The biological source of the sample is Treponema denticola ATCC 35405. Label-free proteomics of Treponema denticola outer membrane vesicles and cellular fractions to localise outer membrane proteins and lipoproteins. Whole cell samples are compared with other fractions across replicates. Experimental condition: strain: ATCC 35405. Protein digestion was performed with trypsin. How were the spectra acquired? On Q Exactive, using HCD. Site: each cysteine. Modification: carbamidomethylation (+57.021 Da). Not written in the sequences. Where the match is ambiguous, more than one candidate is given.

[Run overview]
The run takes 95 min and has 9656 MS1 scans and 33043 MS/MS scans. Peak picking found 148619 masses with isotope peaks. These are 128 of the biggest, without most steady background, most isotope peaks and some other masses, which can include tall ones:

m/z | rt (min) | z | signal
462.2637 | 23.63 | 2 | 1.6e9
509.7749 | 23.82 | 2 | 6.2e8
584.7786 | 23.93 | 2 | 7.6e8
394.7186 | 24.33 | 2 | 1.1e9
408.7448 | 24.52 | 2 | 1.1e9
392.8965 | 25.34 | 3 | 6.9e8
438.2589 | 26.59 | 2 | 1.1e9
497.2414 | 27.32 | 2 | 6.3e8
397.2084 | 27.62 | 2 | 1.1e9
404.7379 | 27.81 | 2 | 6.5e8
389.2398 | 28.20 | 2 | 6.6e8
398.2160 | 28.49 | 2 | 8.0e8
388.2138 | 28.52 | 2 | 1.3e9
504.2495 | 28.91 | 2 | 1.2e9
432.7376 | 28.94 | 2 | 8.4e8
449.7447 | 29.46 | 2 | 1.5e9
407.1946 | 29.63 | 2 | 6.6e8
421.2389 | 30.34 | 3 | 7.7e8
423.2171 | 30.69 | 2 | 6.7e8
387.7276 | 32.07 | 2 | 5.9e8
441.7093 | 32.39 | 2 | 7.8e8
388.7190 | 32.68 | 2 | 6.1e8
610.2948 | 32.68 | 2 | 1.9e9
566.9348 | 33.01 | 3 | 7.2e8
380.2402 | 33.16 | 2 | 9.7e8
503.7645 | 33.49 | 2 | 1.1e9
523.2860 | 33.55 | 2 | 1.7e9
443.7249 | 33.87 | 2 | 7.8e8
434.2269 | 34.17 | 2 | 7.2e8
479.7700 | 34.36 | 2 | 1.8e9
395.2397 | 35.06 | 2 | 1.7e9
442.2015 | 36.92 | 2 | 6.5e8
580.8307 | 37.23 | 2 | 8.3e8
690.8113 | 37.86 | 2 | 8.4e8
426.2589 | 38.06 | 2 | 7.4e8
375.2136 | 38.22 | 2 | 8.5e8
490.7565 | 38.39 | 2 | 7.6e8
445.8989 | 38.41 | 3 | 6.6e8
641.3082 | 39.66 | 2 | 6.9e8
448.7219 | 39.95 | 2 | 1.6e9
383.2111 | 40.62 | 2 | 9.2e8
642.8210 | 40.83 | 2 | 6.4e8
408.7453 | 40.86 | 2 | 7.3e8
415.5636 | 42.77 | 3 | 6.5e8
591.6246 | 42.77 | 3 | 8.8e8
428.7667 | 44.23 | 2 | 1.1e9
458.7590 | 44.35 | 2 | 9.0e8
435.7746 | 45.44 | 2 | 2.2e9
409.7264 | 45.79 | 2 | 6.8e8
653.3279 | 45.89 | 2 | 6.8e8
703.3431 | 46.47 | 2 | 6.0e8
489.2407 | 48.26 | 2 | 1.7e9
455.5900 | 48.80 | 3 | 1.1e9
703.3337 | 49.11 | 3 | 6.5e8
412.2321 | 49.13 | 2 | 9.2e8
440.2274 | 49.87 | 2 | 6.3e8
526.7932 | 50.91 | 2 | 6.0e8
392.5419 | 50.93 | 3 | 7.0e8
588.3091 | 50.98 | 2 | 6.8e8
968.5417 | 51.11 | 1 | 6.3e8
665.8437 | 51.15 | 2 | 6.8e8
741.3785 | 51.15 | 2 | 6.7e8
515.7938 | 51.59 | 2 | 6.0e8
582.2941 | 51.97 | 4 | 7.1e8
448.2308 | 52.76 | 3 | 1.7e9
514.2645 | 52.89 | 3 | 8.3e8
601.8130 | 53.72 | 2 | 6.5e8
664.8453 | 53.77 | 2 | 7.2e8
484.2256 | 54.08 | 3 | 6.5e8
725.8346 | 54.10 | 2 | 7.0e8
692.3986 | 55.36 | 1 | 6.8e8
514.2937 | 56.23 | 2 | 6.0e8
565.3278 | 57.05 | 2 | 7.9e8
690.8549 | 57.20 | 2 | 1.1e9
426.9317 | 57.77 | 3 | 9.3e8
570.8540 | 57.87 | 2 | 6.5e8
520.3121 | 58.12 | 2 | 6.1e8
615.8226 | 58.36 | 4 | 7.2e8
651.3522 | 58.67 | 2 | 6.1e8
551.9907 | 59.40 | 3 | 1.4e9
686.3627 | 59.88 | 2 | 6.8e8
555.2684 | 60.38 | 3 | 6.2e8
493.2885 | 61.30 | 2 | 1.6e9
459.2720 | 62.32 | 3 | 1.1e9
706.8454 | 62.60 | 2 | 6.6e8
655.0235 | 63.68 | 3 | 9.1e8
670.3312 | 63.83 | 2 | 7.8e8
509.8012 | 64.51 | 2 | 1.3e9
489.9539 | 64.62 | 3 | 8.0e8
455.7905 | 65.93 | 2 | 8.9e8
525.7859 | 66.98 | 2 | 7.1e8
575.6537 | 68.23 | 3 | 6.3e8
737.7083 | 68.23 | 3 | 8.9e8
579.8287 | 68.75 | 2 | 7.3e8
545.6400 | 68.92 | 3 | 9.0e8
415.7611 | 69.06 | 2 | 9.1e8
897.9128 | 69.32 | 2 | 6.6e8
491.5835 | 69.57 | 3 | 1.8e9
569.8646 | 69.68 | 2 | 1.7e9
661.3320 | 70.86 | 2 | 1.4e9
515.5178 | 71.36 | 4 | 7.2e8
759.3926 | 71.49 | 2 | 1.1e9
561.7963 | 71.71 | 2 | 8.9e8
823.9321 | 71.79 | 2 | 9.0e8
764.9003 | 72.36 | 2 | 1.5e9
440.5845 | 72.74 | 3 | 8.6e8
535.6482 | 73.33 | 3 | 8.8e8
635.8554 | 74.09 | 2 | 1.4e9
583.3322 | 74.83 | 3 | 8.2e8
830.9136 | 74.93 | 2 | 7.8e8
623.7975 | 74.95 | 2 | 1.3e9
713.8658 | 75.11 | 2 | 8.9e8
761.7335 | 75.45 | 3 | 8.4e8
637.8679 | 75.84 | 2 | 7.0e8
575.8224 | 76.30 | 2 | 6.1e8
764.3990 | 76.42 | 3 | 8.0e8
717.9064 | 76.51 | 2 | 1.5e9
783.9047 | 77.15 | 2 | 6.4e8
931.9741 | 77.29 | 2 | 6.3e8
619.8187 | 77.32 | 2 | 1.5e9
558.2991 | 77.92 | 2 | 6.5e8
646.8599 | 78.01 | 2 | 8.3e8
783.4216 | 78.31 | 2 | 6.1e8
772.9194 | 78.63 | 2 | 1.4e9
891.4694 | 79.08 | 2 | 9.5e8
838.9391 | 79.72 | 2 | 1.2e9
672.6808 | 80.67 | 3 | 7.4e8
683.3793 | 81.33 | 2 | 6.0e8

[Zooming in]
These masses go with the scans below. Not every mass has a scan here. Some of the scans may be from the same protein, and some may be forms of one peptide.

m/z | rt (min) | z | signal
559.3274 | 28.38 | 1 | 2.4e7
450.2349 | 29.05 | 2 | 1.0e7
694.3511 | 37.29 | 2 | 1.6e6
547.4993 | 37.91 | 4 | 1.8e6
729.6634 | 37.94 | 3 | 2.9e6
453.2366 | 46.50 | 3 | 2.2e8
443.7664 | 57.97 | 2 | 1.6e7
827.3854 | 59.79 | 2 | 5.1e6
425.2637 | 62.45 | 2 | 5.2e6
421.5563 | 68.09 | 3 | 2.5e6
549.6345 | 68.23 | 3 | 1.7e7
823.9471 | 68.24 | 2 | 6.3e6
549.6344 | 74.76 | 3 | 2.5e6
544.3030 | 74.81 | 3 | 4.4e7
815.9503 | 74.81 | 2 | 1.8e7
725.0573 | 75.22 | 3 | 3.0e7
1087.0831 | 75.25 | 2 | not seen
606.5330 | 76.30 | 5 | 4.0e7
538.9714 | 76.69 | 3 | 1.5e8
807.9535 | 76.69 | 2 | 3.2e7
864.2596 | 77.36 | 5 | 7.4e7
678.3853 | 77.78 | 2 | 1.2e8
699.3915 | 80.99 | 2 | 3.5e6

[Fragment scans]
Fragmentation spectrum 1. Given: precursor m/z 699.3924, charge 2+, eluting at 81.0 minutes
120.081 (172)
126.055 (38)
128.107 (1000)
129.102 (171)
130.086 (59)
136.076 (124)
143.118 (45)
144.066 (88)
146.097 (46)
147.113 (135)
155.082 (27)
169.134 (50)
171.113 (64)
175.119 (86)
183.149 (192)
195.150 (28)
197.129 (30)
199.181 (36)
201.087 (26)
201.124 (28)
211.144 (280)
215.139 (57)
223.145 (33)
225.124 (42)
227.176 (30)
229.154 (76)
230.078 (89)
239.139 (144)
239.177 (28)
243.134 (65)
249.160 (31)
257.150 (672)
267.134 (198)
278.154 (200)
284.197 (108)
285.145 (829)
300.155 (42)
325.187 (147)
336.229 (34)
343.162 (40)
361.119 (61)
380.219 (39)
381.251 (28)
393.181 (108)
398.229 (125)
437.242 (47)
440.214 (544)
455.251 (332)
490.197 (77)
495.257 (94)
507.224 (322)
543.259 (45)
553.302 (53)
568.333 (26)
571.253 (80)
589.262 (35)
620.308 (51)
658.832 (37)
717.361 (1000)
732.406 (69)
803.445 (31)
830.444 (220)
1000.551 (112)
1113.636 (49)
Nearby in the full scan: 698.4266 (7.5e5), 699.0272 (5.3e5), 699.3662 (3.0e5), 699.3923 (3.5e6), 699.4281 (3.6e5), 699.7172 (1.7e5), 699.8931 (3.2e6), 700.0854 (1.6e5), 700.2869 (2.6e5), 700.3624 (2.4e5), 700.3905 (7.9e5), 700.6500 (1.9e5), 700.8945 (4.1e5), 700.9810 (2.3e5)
Ion assignments:
m/z 147.11: y1 +K
m/z 278.15: y2 +M
m/z 393.18: y3 +D
m/z 507.22: y4 +N
m/z 620.31: y5 +I
m/z 717.36: y6 +P
m/z 830.44: y7 +I
m/z 1000.55: y9 +GI
m/z 1113.64: y10 +L
m/z 285.15: b2 +[Acetyl]-LE
m/z 398.23: b3 +L
m/z 455.25: b4 +G
m/z 568.33: b5 +I
m/z 129.10: y1-18
m/z 130.09: y1-17
m/z 490.20: y4-17
m/z 267.13: b2-18
m/z 380.22: b3-18
m/z 437.24: b4-18
m/z 128.11: a1
m/z 257.15: a2
m/z 143.12: int LG-28
m/z 171.11: int LG
m/z 183.15: int IP-28
m/z 199.18: int II-28
m/z 211.14: int IP
m/z 215.14: int EL-28
m/z 225.12: int EL-18
m/z 227.18: int II
m/z 230.08: int ND
m/z 243.13: int EL
m/z 284.20: int LGI
m/z 300.16: int ELG
m/z 325.19: int PIN
m/z 343.16: int IND
m/z 361.12: int NDM
m/z 381.25: int GIIP
m/z 440.21: int PIND
m/z 571.25: int PINDM
Likeliest peptide: [Acetyl]-LELGIIPINDMK (highly likely)
Source protein: Glycine reductase complex proprotein GrdE2 (grdE-2, Q73KU7)

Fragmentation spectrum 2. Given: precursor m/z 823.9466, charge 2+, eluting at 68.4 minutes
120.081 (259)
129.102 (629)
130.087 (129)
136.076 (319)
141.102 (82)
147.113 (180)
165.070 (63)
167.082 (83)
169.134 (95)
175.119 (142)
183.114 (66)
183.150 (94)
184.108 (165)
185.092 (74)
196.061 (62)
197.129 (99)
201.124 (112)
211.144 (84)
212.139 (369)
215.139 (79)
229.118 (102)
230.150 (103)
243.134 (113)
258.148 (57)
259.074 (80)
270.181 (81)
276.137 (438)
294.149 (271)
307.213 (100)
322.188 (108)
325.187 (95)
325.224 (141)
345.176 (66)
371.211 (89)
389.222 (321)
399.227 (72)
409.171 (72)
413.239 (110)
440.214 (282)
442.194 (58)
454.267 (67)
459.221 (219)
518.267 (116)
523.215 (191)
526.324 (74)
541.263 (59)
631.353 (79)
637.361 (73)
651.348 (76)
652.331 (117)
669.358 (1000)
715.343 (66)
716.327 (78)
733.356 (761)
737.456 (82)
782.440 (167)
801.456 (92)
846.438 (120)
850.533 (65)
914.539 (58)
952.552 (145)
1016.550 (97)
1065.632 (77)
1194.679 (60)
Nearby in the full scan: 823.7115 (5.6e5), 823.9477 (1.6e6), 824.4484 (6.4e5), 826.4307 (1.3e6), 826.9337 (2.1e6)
Ion assignments:
m/z 147.11: y1 +K
m/z 294.15: y2 +M[Oxidation]
m/z 409.17: y3 +D
m/z 523.22: y4 +N
m/z 733.36: y6 +PI
m/z 846.44: y7 +I
m/z 1016.55: y9 +GI
m/z 276.14: b2 +M[Oxidation]K
m/z 389.22: b3 +L
m/z 518.27: b4 +E
m/z 631.35: b5 +L
m/z 801.46: b7 +GI
m/z 914.54: b8 +I
m/z 129.10: y1-18
m/z 130.09: y1-17
m/z 230.15: y2-64
m/z 345.18: y3-64
m/z 459.22: y4-64
m/z 669.36: y6-64
m/z 715.34: y6-18
m/z 716.33: y6-17
m/z 782.44: y7-64
m/z 952.55: y9-64
m/z 1065.63: y10-64
m/z 1194.68: y11-64
m/z 212.14: b2-64
m/z 325.22: b3-64
m/z 371.21: b3-18
m/z 454.27: b4-64
m/z 737.46: b7-64
m/z 325.19: int PIN
m/z 413.24: int LELG
m/z 440.21: int PIND
Likeliest peptide: M[Oxidation]KLELGIIPINDM[Oxidation]K (almost certain)
Source protein: Glycine reductase complex proprotein GrdE2 (grdE-2, Q73KU7)

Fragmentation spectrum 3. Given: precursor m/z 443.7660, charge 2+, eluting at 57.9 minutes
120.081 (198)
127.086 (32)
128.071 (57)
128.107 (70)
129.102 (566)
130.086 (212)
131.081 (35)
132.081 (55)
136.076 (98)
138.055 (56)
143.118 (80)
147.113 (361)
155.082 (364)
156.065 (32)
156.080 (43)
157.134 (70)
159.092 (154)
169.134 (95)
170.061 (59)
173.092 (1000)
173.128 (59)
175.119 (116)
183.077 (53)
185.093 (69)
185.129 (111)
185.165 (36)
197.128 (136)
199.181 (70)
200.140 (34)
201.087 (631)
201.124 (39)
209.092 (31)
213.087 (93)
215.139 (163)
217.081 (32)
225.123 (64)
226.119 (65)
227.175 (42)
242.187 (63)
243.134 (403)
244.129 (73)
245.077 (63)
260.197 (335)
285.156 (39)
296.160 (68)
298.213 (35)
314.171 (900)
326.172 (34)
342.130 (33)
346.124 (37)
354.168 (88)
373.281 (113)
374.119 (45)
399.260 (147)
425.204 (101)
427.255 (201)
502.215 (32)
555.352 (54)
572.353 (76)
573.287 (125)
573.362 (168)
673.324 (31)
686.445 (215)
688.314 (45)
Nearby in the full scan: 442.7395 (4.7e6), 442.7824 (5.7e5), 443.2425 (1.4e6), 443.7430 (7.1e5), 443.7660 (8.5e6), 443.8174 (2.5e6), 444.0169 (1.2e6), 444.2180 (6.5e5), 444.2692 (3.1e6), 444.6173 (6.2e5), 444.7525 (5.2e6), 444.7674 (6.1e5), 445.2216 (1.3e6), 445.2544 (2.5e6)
Ion assignments:
m/z 147.11: y1 +K
m/z 260.20: y2 +I
m/z 373.28: y3 +L
m/z 573.36: y5 +EA
m/z 686.45: y6 +L
m/z 201.09: b2 +AE
m/z 314.17: b3 +L
m/z 129.10: y1-18
m/z 130.09: y1-17
m/z 242.19: y2-18
m/z 555.35: y5-18
m/z 183.08: b2-18
m/z 296.16: b3-18
m/z 425.20: b4-18
m/z 173.09: a2
m/z 157.13: int AL-28
m/z 185.13: int AL
m/z 199.18: int LI-28
m/z 215.14: int EL-28
m/z 225.12: int EL-18
m/z 227.18: int LI
m/z 243.13: int EL
m/z 298.21: int ALI
m/z 427.26: int LEAL
Likeliest peptide: AELEALIK (almost certain)
Source protein: Glycine reductase complex proprotein GrdE2 (grdE-2, Q73KU7)

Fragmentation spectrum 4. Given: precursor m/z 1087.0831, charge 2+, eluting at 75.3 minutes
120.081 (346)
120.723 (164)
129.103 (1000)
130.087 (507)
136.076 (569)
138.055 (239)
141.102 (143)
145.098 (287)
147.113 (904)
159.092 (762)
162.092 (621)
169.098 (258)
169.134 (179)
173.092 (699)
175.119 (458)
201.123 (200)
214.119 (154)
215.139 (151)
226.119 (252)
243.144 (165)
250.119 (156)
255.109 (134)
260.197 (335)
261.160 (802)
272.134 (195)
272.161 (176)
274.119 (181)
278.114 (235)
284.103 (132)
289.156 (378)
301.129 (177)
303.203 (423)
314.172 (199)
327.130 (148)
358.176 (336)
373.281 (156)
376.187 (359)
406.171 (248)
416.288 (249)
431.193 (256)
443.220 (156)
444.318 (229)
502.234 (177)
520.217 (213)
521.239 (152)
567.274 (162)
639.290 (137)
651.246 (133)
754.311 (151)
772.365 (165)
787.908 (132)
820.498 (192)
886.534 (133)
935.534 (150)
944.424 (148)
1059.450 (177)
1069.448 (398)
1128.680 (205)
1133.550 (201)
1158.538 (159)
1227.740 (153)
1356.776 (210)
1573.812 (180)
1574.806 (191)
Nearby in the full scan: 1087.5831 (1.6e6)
Relative to scan 3, this peptide measures about 1286.63 Da heavier. Shared peaks include scan 3's y1, y2 and y3.
Ion assignments:
m/z 147.11: y1 +K
m/z 260.20: y2 +I
m/z 373.28: y3 +L
m/z 444.32: y4 +A
m/z 886.53: y8
m/z 1227.74: y11 +VNK
m/z 1356.78: y12 +E
m/z 173.09: b2 +TA
m/z 272.16: b3 +V
m/z 129.10: y1-18
m/z 130.09: y1-17
m/z 145.10: a2
m/z 314.17: int AEL
m/z 502.23: int CLEV
Likeliest peptide: TAVNGTCLEVNKAELEALIK (almost certain)
Source protein: Glycine reductase complex proprotein GrdE2 (grdE-2, Q73KU7)

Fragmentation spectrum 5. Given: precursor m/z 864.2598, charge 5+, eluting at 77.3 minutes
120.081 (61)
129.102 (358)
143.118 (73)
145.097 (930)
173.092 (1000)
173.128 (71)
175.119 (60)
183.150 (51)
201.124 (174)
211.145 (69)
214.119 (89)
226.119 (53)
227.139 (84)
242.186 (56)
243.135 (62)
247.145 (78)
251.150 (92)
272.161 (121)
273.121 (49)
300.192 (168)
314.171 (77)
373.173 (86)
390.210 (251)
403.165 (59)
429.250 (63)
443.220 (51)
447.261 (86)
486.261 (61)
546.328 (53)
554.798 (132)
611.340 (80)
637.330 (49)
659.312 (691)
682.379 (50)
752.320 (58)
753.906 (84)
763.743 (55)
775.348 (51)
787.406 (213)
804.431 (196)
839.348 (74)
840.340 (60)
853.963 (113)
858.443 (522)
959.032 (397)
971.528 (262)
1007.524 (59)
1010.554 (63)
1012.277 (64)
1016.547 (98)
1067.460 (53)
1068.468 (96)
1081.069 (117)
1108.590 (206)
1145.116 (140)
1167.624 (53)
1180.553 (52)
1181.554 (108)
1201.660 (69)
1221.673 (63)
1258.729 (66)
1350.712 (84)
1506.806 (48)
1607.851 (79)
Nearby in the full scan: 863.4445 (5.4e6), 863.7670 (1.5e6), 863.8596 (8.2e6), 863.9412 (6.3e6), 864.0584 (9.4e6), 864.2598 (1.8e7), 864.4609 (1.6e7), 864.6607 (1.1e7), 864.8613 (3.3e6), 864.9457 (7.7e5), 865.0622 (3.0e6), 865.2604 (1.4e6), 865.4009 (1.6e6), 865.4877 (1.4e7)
Ion assignments:
m/z 175.12: y1 +R
m/z 390.21: y3 +NT
m/z 659.31: y6 +PGD
m/z 787.41: y7 +K
m/z 858.44: y8 +A
m/z 971.53: y9 +I
m/z 1108.59: y10 +H
m/z 554.80: y10(2+)
m/z 1221.67: y11 +L
m/z 611.34: y11(2+)
m/z 1350.71: y12 +E
m/z 1506.81: y14 +GV
m/z 753.91: y14(2+)
m/z 1607.85: y15 +T
m/z 804.43: y15(2+)
m/z 853.96: y16(2+) +V
m/z 959.03: y18(2+) +PL
m/z 1016.55: y19(2+) +D
m/z 1081.07: y20(2+) +E
m/z 1145.12: y21(2+) +K
m/z 763.74: y21(3+)
m/z 1201.66: y22(2+) +I
m/z 173.09: b2 +TA
m/z 272.16: b3 +V
m/z 273.12: y5-17(2+)
m/z 145.10: a2
m/z 173.13: int VT-28
m/z 183.15: int PL-28
m/z 201.12: int VT
m/z 211.15: int PL
m/z 214.12: int VN
m/z 242.19: int IK
m/z 243.14: int LE
m/z 251.15: int LH
m/z 314.17: int AEL
m/z 373.17: int KED
m/z 403.17: int CLE
Likeliest peptide: TAVNGTCLEVNKAELEALIKEDPLVTGVELHIAKPGDNTR with an M+2 precursor (more likely than not) or TAVN[Deamidated]GTCLEVNKAELEALIKEDPLVTGVELHIAKPGDNTR with an M+1 precursor (less likely) or TAVNGTCLEVN[Deamidated]KAELEALIKEDPLVTGVELHIAKPGDNTR with an M+1 precursor (less likely)
Deamidation and a 13C precursor both add about 1 Da.
Source protein: Glycine reductase complex proprotein GrdE2 (grdE-2, Q73KU7)

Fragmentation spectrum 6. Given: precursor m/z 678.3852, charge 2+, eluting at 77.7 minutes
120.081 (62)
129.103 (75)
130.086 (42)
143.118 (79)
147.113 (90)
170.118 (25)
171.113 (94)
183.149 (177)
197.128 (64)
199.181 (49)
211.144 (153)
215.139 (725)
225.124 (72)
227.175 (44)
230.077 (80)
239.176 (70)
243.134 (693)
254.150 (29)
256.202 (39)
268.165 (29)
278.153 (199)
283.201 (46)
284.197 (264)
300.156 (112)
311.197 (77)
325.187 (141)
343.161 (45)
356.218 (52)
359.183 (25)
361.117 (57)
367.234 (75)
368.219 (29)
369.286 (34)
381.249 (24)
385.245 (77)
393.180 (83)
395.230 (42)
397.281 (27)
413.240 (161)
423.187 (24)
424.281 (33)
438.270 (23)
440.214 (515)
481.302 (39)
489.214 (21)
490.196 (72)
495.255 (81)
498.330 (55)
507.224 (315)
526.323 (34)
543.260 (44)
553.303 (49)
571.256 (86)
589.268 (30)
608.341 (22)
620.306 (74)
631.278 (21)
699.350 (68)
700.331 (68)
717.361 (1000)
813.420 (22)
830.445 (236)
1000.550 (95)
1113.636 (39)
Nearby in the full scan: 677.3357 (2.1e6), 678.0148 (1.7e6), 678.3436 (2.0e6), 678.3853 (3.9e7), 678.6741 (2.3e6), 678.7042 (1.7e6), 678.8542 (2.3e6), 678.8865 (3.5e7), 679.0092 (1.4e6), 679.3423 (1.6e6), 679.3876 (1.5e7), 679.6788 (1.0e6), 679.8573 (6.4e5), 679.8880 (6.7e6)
Against scan 1, the neutral mass is about 42.01 Da lighter. Recurring here: scan 1's y2, y3, y4, y5, y6, y7, y9 and y10. Shifted by that mass: scan 1's b2 to 243.13, b3 to 356.22, b4 to 413.24, b5 to 526.32.
Ion assignments:
m/z 147.11: y1 +K
m/z 278.15: y2 +M
m/z 393.18: y3 +D
m/z 507.22: y4 +N
m/z 620.31: y5 +I
m/z 717.36: y6 +P
m/z 359.18: y6(2+)
m/z 830.45: y7 +I
m/z 1000.55: y9 +GI
m/z 1113.64: y10 +L
m/z 243.13: b2 +LE
m/z 356.22: b3 +L
m/z 413.24: b4 +G
m/z 526.32: b5 +I
m/z 129.10: y1-18
m/z 130.09: y1-17
m/z 489.21: y4-18
m/z 490.20: y4-17
m/z 699.35: y6-18
m/z 700.33: y6-17
m/z 813.42: y7-17
m/z 225.12: b2-18
m/z 395.23: b4-18
m/z 215.14: a2
m/z 385.25: a4
m/z 498.33: a5
m/z 143.12: int LG-28
m/z 171.11: int LG
m/z 183.15: int IP-28
m/z 199.18: int II-28
m/z 211.14: int IP
m/z 227.18: int II
m/z 230.08: int ND
m/z 284.20: int LGI
m/z 300.16: int ELG
m/z 325.19: int PIN
m/z 343.16: int IND
m/z 361.12: int NDM
m/z 381.25: int GIIP
m/z 397.28: int LGII
m/z 438.27: int IPIN
m/z 440.21: int PIND
m/z 571.26: int PINDM
Likeliest peptide: LELGIIPINDMK (almost certain)
Source protein: Glycine reductase complex proprotein GrdE2 (grdE-2, Q73KU7)

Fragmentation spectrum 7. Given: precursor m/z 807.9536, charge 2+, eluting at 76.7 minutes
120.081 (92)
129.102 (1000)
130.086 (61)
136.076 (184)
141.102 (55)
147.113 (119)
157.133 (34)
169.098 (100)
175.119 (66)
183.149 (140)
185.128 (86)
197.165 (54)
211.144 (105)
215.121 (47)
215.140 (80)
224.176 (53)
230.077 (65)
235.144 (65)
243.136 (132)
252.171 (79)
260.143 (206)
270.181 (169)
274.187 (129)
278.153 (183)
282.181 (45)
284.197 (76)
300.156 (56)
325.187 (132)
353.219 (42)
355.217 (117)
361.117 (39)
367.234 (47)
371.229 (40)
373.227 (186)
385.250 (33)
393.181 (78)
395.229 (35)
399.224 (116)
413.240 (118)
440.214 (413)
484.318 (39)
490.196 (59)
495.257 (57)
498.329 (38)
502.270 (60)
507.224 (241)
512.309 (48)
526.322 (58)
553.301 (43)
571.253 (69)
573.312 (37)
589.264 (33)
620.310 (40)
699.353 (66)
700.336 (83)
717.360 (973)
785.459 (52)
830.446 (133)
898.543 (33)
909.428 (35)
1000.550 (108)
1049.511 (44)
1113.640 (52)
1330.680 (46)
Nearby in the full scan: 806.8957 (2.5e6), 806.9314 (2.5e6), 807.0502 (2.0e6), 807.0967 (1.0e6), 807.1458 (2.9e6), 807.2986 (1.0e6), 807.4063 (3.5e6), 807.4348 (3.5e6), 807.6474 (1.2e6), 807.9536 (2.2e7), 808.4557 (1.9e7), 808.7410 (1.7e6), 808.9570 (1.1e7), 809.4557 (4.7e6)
Compared with scan 6, this peptide measures about 259.14 Da heavier. Shared peaks include that scan's y2, y3, y4, y5, y6, y7, y9 and y10. Moved by the same mass: that scan's b2 to 502.27 (b4 here), b5 to 785.46 (b7 here).
Ion assignments:
m/z 147.11: y1 +K
m/z 278.15: y2 +M
m/z 393.18: y3 +D
m/z 507.22: y4 +N
m/z 620.31: y5 +I
m/z 717.36: y6 +P
m/z 830.45: y7 +I
m/z 1000.55: y9 +GI
m/z 1113.64: y10 +L
m/z 260.14: b2 +MK
m/z 373.23: b3 +L
m/z 502.27: b4 +E
m/z 785.46: b7 +LGI
m/z 898.54: b8 +I
m/z 129.10: y1-18
m/z 130.09: y1-17
m/z 490.20: y4-17
m/z 699.35: y6-18
m/z 700.34: y6-17
m/z 355.22: b3-18
m/z 284.20: int LGI
m/z 300.16: int ELG
m/z 325.19: int PIN
m/z 353.22: int KLE-18
m/z 361.12: int NDM
m/z 371.23: int KLE
m/z 413.24: int LELG
m/z 440.21: int PIND
m/z 571.25: int PINDM
Likeliest peptide: MKLELGIIPINDMK (almost certain)
Source protein: Glycine reductase complex proprotein GrdE2 (grdE-2, Q73KU7)

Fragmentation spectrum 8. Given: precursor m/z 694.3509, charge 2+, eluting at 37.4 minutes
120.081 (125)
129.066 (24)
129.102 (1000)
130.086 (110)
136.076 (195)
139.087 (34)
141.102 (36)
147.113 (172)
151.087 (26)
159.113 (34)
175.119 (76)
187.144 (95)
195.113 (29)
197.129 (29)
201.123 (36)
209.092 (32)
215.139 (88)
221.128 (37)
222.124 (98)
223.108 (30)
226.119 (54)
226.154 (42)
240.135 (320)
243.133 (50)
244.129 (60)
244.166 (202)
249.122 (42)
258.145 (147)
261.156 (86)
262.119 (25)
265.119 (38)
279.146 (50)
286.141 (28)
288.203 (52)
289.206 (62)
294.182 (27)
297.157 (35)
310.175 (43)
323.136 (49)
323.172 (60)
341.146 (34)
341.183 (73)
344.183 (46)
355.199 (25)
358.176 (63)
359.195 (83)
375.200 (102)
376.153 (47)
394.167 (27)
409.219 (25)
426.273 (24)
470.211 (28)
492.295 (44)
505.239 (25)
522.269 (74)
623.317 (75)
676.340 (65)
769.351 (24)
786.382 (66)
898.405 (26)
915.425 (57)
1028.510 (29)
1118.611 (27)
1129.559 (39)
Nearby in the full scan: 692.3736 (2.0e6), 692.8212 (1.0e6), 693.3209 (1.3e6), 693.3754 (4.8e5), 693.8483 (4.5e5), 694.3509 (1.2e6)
Ion assignments:
m/z 147.11: y1 +K
m/z 261.16: y2 +N
m/z 375.20: y3 +N
m/z 522.27: y4 +F
m/z 623.32: y5 +T
m/z 786.38: y6 +Y
m/z 915.43: y7 +E
m/z 1028.51: y8 +I
m/z 1129.56: y9 +T
m/z 258.15: b2 +EK
m/z 359.20: b3 +T
m/z 129.10: y1-18
m/z 130.09: y1-17
m/z 244.13: y2-17
m/z 358.18: y3-17
m/z 505.24: y4-17
m/z 769.35: y6-17
m/z 898.41: y7-17
m/z 240.14: b2-18
m/z 341.18: b3-18
m/z 344.18: int TIE
m/z 120.08: immonium F
m/z 136.08: immonium Y
Likeliest peptide: EKTIEYTFNNK with an M+1 precursor (almost certain)
Source protein: Transglutaminase-like domain-containing protein (TDE_1451, Q73MQ7)

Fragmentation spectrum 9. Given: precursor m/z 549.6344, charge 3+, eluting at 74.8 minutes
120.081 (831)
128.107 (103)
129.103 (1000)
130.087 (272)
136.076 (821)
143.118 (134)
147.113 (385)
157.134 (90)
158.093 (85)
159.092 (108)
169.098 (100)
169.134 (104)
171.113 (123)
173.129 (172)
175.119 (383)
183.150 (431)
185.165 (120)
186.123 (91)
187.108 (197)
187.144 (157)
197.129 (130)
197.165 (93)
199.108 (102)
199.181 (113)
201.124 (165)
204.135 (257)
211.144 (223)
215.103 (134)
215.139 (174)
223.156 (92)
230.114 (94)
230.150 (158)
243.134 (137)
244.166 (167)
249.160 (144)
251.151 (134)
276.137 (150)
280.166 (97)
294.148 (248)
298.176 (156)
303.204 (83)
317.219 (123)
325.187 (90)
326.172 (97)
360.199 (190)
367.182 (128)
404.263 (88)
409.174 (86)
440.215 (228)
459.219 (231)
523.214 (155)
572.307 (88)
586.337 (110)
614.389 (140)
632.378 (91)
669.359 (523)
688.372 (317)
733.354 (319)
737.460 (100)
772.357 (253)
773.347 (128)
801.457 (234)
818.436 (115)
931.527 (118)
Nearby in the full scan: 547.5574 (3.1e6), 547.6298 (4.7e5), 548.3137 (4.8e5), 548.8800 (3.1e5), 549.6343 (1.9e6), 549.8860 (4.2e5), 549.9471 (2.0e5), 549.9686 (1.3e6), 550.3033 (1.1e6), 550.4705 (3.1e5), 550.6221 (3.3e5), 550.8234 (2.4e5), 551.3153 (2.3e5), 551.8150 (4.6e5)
Same neutral mass as scan 2, in a different charge state, but 6 min later. Recurring here: that scan's b2, b7, y1, y2, y3, y4 and y6.
Ion assignments:
m/z 147.11: y1 +K
m/z 294.15: y2 +M[Oxidation]
m/z 409.17: y3 +D
m/z 523.21: y4 +N
m/z 733.35: y6 +PI
m/z 367.18: y6(2+)
m/z 276.14: b2 +M[Oxidation]K
m/z 688.37: b6
m/z 801.46: b7 +I
m/z 129.10: y1-18
m/z 130.09: y1-17
m/z 230.15: y2-64
m/z 459.22: y4-64
m/z 572.31: y5-64
m/z 669.36: y6-64
m/z 737.46: b7-64
Likeliest peptide: M[Oxidation]KLELGIIPINDM[Oxidation]K (almost certain)
Source protein: Glycine reductase complex proprotein GrdE2 (grdE-2, Q73KU7)

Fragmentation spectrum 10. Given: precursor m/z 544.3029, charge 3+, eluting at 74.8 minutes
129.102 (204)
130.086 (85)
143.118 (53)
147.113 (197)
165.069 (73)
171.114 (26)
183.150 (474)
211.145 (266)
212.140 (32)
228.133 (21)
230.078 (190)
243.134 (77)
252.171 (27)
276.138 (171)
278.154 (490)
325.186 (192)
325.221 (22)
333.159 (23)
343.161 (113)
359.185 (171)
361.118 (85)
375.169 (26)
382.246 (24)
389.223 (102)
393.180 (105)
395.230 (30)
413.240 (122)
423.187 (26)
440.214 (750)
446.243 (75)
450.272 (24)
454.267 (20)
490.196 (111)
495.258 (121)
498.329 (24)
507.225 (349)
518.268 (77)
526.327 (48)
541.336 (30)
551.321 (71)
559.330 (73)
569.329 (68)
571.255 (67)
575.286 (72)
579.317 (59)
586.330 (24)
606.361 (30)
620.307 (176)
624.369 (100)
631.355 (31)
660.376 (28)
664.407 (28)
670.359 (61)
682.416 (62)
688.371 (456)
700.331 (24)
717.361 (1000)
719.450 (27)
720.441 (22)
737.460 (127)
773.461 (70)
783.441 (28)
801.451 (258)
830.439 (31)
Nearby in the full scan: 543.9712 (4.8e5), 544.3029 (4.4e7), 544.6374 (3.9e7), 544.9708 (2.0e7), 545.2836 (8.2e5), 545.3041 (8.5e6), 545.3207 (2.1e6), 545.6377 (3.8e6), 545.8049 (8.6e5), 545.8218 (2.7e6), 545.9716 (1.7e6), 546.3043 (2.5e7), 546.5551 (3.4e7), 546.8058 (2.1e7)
Relative to scan 2, the neutral mass is about 15.99 Da lighter. Shared peaks include that scan's b2, b3, b4, b5, b7 and y1. Moved by the same mass: that scan's y2 to 278.15, y3 to 393.18, y4 to 507.23, y6 to 717.36, y7 to 830.44.
Ion assignments:
m/z 147.11: y1 +K
m/z 278.15: y2 +M
m/z 393.18: y3 +D
m/z 507.23: y4 +N
m/z 620.31: y5 +I
m/z 717.36: y6 +P
m/z 359.19: y6(2+)
m/z 830.44: y7 +I
m/z 276.14: b2 +M[Oxidation]K
m/z 389.22: b3 +L
m/z 518.27: b4 +E
m/z 631.36: b5 +L
m/z 688.37: b6 +G
m/z 801.45: b7 +I
m/z 129.10: y1-18
m/z 130.09: y1-17
m/z 375.17: y3-18
m/z 490.20: y4-17
m/z 700.33: y6-17
m/z 212.14: b2-64
m/z 454.27: b4-64
m/z 624.37: b6-64
m/z 670.36: b6-18
m/z 737.46: b7-64
m/z 783.44: b7-18
m/z 660.38: a6
m/z 773.46: a7
m/z 143.12: int LG-28
m/z 171.11: int LG
m/z 183.15: int IP-28
m/z 211.15: int IP
m/z 228.13: int IN
m/z 230.08: int ND
m/z 243.13: int LE
m/z 325.19: int PIN
m/z 343.16: int IND
m/z 361.12: int NDM
m/z 413.24: int LELG
m/z 440.21: int PIND
m/z 571.26: int PINDM
Likeliest peptide: M[Oxidation]KLELGIIPINDMK (almost certain)
Source protein: Glycine reductase complex proprotein GrdE2 (grdE-2, Q73KU7)

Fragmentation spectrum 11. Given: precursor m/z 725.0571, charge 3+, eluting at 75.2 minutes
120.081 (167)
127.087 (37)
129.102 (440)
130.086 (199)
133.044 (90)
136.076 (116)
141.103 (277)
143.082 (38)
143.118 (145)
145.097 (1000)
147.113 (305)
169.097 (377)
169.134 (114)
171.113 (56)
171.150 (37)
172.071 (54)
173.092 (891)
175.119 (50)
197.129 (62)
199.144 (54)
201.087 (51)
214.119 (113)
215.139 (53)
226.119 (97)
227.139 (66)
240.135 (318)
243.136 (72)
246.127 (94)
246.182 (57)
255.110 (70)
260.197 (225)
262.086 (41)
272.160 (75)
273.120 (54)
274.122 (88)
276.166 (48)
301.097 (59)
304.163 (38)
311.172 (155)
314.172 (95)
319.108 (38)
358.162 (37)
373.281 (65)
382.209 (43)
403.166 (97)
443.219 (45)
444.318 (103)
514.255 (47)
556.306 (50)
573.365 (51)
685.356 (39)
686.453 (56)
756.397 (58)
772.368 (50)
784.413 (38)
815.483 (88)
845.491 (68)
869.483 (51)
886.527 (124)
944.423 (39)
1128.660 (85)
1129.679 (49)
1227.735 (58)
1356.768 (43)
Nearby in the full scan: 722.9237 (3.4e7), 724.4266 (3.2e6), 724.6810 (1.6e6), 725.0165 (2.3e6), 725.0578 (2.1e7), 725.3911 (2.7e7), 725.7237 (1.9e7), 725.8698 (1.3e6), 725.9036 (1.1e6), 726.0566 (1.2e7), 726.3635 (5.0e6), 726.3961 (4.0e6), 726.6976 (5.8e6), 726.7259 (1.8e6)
Same neutral mass as scan 4, at another charge and at about the same time. The peaks in common include scan 4's b3, y1, y2, y3, y4, y8, y11 and y12.
Ion assignments:
m/z 147.11: y1 +K
m/z 260.20: y2 +I
m/z 373.28: y3 +L
m/z 444.32: y4 +A
m/z 573.37: y5 +E
m/z 686.45: y6 +L
m/z 815.48: y7 +E
m/z 886.53: y8 +A
m/z 1128.66: y10 +NK
m/z 1227.74: y11 +V
m/z 1356.77: y12 +E
m/z 173.09: b2 +TA
m/z 272.16: b3 +V
m/z 443.22: b5 +NG
m/z 129.10: y1-18
m/z 130.09: y1-17
m/z 145.10: a2
m/z 143.12: int AV-28
m/z 171.11: int AV
m/z 172.07: int NG
m/z 201.09: int AE
m/z 214.12: int VN
m/z 215.14: int LE-28
m/z 243.14: int LE
m/z 246.13: int CL-28
m/z 255.11: int NGT-18
m/z 262.09: int TC
m/z 273.12: int NGT
m/z 274.12: int CL
m/z 301.10: int GTC-18
m/z 314.17: int AEL
m/z 319.11: int GTC
m/z 403.17: int CLE
m/z 133.04: immonium C(cam)
Likeliest peptide: TAVNGTCLEVNKAELEALIK (almost certain)
Source protein: Glycine reductase complex proprotein GrdE2 (grdE-2, Q73KU7)

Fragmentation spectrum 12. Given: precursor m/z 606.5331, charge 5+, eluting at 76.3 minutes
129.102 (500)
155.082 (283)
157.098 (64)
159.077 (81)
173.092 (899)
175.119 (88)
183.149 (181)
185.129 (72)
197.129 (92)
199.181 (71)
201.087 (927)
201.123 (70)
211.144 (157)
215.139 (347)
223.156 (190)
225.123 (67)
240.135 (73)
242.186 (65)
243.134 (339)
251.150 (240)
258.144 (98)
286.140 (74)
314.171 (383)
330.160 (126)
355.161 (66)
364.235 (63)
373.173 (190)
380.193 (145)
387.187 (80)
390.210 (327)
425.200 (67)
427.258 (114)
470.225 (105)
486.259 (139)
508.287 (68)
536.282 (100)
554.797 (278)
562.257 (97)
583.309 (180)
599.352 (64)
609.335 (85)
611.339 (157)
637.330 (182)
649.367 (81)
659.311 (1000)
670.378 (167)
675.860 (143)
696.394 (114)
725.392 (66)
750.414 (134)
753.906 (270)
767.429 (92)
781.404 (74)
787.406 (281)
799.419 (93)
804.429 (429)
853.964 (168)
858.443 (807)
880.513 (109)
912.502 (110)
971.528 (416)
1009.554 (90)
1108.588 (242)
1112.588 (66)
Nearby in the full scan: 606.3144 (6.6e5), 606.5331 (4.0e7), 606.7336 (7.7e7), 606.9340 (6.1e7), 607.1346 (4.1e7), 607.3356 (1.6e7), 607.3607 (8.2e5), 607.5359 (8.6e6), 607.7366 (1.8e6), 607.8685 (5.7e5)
Ion assignments:
m/z 175.12: y1 +R
m/z 390.21: y3 +NT
m/z 562.26: y5 +GD
m/z 659.31: y6 +P
m/z 330.16: y6(2+)
m/z 787.41: y7 +K
m/z 858.44: y8 +A
m/z 971.53: y9 +I
m/z 1108.59: y10 +H
m/z 554.80: y10(2+)
m/z 611.34: y11(2+) +L
m/z 675.86: y12(2+) +E
m/z 725.39: y13(2+) +V
m/z 753.91: y14(2+) +G
m/z 804.43: y15(2+) +T
m/z 853.96: y16(2+) +V
m/z 201.09: b2 +AE
m/z 314.17: b3 +L
m/z 1112.59: b10
m/z 425.20: b4-18
m/z 173.09: a2
m/z 129.10: int GV-28
m/z 155.08: int PG
m/z 157.10: int GV
m/z 159.08: int TG
m/z 183.15: int PL-28
m/z 185.13: int AL
m/z 201.12: int VT
m/z 211.14: int PL
m/z 215.14: int EL-28
m/z 223.16: int LH-28
m/z 225.12: int EL-18
m/z 240.14: int KE-18
m/z 242.19: int IK
m/z 243.13: int EL
m/z 251.15: int LH
m/z 258.14: int KE
m/z 286.14: int GVE
m/z 355.16: int KED-18
m/z 364.24: int LHI
m/z 373.17: int KED
m/z 380.19: int ELH
m/z 387.19: int TGVE
m/z 427.26: int LEAL
m/z 470.23: int KEDP
m/z 486.26: int IKED
Likeliest peptide: AELEALIKEDPLVTGVELHIAKPGDNTR (almost certain)
Source protein: Glycine reductase complex proprotein GrdE2 (grdE-2, Q73KU7)

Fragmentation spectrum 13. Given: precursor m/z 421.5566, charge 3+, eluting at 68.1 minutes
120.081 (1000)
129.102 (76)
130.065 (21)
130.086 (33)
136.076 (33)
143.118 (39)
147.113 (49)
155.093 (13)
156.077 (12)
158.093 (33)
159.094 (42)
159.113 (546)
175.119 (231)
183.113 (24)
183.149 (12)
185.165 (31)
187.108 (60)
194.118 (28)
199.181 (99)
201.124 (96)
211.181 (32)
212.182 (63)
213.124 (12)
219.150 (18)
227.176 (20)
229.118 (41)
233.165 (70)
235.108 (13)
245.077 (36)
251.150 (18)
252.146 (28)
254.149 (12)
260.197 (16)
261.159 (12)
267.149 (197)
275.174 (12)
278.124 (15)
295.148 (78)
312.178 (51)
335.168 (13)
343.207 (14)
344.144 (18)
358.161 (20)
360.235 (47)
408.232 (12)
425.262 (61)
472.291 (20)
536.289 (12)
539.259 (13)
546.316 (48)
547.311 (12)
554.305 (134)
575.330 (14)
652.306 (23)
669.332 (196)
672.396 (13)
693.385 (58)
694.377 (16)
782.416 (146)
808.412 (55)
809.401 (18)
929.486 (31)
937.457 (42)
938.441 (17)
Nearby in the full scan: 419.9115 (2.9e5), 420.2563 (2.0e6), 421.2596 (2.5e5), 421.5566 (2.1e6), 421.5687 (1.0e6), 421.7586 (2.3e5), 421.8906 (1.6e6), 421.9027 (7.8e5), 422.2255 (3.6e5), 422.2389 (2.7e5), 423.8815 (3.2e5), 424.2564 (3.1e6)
Ion assignments:
m/z 175.12: y1 +R
m/z 312.18: y2 +H
m/z 425.26: y3 +I
m/z 554.31: y4 +E
m/z 669.33: y5 +D
m/z 335.17: y5(2+)
m/z 782.42: y6 +I
m/z 929.49: y7 +F
m/z 187.11: b2 +SV
m/z 158.09: y1-17
m/z 295.15: y2-17
m/z 408.23: y3-17
m/z 536.29: y4-18
m/z 652.31: y5-17
m/z 159.11: a2
m/z 201.12: int ID-28
m/z 229.12: int ID
m/z 233.17: int FI-28
m/z 245.08: int DE
m/z 251.15: int IH
m/z 261.16: int FI
m/z 358.16: int IDE
m/z 120.08: immonium F
Likeliest peptide: SVFFIDEIHR (almost certain)
Source protein: Holliday junction branch migration complex subunit RuvB (ruvB, P61538)

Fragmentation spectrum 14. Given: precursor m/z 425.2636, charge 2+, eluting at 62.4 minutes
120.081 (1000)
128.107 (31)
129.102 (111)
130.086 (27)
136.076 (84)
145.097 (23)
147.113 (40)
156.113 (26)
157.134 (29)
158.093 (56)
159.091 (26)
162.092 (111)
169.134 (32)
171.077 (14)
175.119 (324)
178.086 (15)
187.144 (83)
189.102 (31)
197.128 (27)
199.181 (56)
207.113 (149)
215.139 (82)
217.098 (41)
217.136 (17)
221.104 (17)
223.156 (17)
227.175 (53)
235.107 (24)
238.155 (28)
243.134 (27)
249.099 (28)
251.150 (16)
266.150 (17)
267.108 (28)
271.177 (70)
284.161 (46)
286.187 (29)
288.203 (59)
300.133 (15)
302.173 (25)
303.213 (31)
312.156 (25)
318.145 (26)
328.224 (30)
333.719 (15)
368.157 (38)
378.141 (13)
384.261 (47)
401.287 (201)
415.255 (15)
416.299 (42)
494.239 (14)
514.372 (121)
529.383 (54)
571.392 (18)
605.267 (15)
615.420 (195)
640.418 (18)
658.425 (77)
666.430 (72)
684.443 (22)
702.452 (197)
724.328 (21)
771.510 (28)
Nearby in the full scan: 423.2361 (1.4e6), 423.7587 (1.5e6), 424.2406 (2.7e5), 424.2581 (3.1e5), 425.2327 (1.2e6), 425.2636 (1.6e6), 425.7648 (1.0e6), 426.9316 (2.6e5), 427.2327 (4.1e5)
Ion assignments:
m/z 175.12: y1 +R
m/z 288.20: y2 +L
m/z 401.29: y3 +L
m/z 514.37: y4 +I
m/z 615.42: y5 +T
m/z 702.45: y6 +S
m/z 235.11: b2 +FS
m/z 158.09: y1-17
m/z 271.18: y2-17
m/z 384.26: y3-17
m/z 684.44: y6-18
m/z 217.10: b2-18
m/z 318.15: b3-18
m/z 207.11: a2
m/z 187.14: int TI-28
m/z 197.13: int TI-18
m/z 199.18: int IL-28
m/z 215.14: int TI
m/z 227.18: int IL
m/z 284.16: int STI-18
m/z 302.17: int STI
m/z 328.22: int TIL
m/z 415.26: int STIL
m/z 120.08: immonium F
Likeliest peptide: FSTILLR (almost certain)
Source protein: Uncharacterized protein (TDE_2684, Q73J91)

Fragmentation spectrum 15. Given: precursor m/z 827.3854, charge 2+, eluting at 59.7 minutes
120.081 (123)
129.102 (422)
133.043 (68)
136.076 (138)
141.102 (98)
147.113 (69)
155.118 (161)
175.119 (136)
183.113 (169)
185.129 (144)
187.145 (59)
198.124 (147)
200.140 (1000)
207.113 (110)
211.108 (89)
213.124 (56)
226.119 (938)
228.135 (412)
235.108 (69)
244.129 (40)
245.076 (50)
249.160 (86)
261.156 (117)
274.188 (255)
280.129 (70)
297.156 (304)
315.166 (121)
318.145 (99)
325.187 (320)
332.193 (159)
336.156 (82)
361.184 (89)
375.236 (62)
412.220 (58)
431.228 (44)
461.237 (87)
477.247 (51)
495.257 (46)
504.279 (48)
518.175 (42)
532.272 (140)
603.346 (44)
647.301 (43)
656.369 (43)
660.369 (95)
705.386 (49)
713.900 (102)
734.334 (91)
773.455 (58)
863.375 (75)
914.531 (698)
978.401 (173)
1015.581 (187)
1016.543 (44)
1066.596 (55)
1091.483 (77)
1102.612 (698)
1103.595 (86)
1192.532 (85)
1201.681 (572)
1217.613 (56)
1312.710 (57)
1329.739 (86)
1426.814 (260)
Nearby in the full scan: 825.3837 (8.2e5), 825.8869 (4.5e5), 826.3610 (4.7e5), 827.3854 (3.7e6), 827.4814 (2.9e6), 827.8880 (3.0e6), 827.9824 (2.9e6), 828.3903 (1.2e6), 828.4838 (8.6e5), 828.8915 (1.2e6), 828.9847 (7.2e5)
Ion assignments:
m/z 147.11: y1 +K
m/z 261.16: y2 +N
m/z 332.19: y3 +A
m/z 461.24: y4 +E
m/z 532.27: y5 +A
m/z 647.30: y6 +D
m/z 734.33: y7 +S
m/z 863.38: y8 +E
m/z 978.40: y9 +D
m/z 1091.48: y10 +I
m/z 1192.53: y11 +T
m/z 228.14: b2 +NI
m/z 315.17: b3 +S
m/z 129.10: y1-18
m/z 244.13: y2-17
m/z 211.11: b2-17
m/z 297.16: b3-18
m/z 200.14: a2
m/z 318.15: int SFT-18
m/z 336.16: int SFT
m/z 120.08: immonium F
Likeliest peptide: NISFTIDESDAEANK (almost certain)
Source protein: Transglutaminase-like domain-containing protein (TDE_1451, Q73MQ7)
Looks chimeric with: KVPQVSTPTLVEISR (2+), giving y1 175.12, y3 375.24, y4 504.28, y5 603.35, y8 914.53, y9 1015.58, y10 1102.61, y11 1201.68, y12 1329.74

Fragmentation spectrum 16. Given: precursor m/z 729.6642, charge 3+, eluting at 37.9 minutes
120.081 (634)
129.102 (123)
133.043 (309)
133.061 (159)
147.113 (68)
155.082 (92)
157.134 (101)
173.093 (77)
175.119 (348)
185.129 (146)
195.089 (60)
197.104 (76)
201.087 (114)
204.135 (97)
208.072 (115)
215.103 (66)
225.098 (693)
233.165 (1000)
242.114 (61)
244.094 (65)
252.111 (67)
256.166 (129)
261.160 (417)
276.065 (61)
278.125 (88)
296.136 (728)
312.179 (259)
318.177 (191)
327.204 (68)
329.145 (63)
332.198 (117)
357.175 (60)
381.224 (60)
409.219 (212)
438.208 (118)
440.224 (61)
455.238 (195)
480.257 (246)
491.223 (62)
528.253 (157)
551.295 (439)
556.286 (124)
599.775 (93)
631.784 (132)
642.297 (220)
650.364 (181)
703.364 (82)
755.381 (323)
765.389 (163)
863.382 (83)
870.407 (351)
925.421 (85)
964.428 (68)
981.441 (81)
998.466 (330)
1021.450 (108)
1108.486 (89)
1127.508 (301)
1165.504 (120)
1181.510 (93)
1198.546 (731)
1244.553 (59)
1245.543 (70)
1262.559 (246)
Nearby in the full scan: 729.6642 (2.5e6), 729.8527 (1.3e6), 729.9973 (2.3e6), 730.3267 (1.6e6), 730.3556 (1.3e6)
Ion assignments:
m/z 147.11: y1 +K
m/z 204.14: y2 +G
m/z 318.18: y3 +N
m/z 455.24: y4 +H
m/z 556.29: y5 +T
m/z 863.38: y7 +CF
m/z 964.43: y8 +T
m/z 1021.45: y9 +G
m/z 1108.49: y10 +S
m/z 1165.50: y11 +G
m/z 1262.56: y12 +P
m/z 631.78: y12(2+)
m/z 225.10: b2 +SH
m/z 296.14: b3 +A
m/z 409.22: b4 +I
m/z 480.26: b5 +A
m/z 551.30: b6 +A
m/z 650.36: b7 +V
m/z 765.39: b8 +D
m/z 925.42: b9 +C
m/z 129.10: y1-18
m/z 438.21: y4-17
m/z 1244.55: y12-18
m/z 1245.54: y12-17
m/z 278.13: b3-18
m/z 197.10: a2
m/z 381.22: a4
m/z 155.08: int PG
m/z 157.13: int AI-28
m/z 185.13: int AI
m/z 215.10: int VD
m/z 242.11: int PGS
m/z 252.11: int HN
m/z 256.17: int AIA
m/z 276.07: int DC
m/z 327.20: int AIAA
m/z 357.18: int AAVD
m/z 120.08: immonium F
m/z 133.04: immonium C(cam)
Likeliest peptide: SHAIAAVDCPGSGTCFTHNGK (almost certain)
Source protein: Transglutaminase-like domain-containing protein (TDE_1451, Q73MQ7)

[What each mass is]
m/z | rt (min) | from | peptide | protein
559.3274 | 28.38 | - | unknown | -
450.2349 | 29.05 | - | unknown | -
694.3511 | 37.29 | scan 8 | EKTIEYTFNNK with an M+1 precursor | Transglutaminase-like domain-containing protein (Q73MQ7)
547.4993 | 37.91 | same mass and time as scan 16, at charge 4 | SHAIAAVDCPGSGTCFTHNGK | Transglutaminase-like domain-containing protein (Q73MQ7)
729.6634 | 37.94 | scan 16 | SHAIAAVDCPGSGTCFTHNGK | Transglutaminase-like domain-containing protein (Q73MQ7)
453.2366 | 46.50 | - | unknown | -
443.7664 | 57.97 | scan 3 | AELEALIK | grdE-2
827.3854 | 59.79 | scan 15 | NISFTIDESDAEANK | Transglutaminase-like domain-containing protein (Q73MQ7)
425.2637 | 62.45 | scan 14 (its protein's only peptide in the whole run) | FSTILLR | Uncharacterized protein (Q73J91) (rests on one peptide)
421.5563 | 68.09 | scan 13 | SVFFIDEIHR | ruvB
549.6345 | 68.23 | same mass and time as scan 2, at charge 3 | M[Oxidation]KLELGIIPINDM[Oxidation]K | grdE-2
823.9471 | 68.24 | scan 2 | M[Oxidation]KLELGIIPINDM[Oxidation]K | grdE-2
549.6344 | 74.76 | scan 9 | M[Oxidation]KLELGIIPINDM[Oxidation]K | grdE-2
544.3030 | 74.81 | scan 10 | M[Oxidation]KLELGIIPINDMK | grdE-2
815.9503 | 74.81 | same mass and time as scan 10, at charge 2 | M[Oxidation]KLELGIIPINDMK | grdE-2
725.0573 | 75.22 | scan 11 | TAVNGTCLEVNKAELEALIK | grdE-2
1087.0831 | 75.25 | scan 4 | TAVNGTCLEVNKAELEALIK | grdE-2
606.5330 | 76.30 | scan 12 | AELEALIKEDPLVTGVELHIAKPGDNTR | grdE-2
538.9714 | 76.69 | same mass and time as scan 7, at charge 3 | MKLELGIIPINDMK | grdE-2
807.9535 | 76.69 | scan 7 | MKLELGIIPINDMK | grdE-2
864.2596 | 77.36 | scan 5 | TAVNGTCLEVNKAELEALIKEDPLVTGVELHIAKPGDNTR with an M+2 precursor (uncertain) | grdE-2
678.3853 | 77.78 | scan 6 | LELGIIPINDMK | grdE-2
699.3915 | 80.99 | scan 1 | [Acetyl]-LELGIIPINDMK | grdE-2

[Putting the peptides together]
- Scans 1, 2, 3, 4, 5, 6, 7, 9, 10, 11 and 12: 6 peptides of Glycine reductase complex proprotein GrdE2 (grdE-2, Q73KU7). These scans cover residues 1-14 and 19-58 of its 429 residues.
- Scans 8, 15 and 16: 3 peptides of Transglutaminase-like domain-containing protein (TDE_1451, Q73MQ7). These scans cover residues 162-187 and 312-332 of its 372 residues.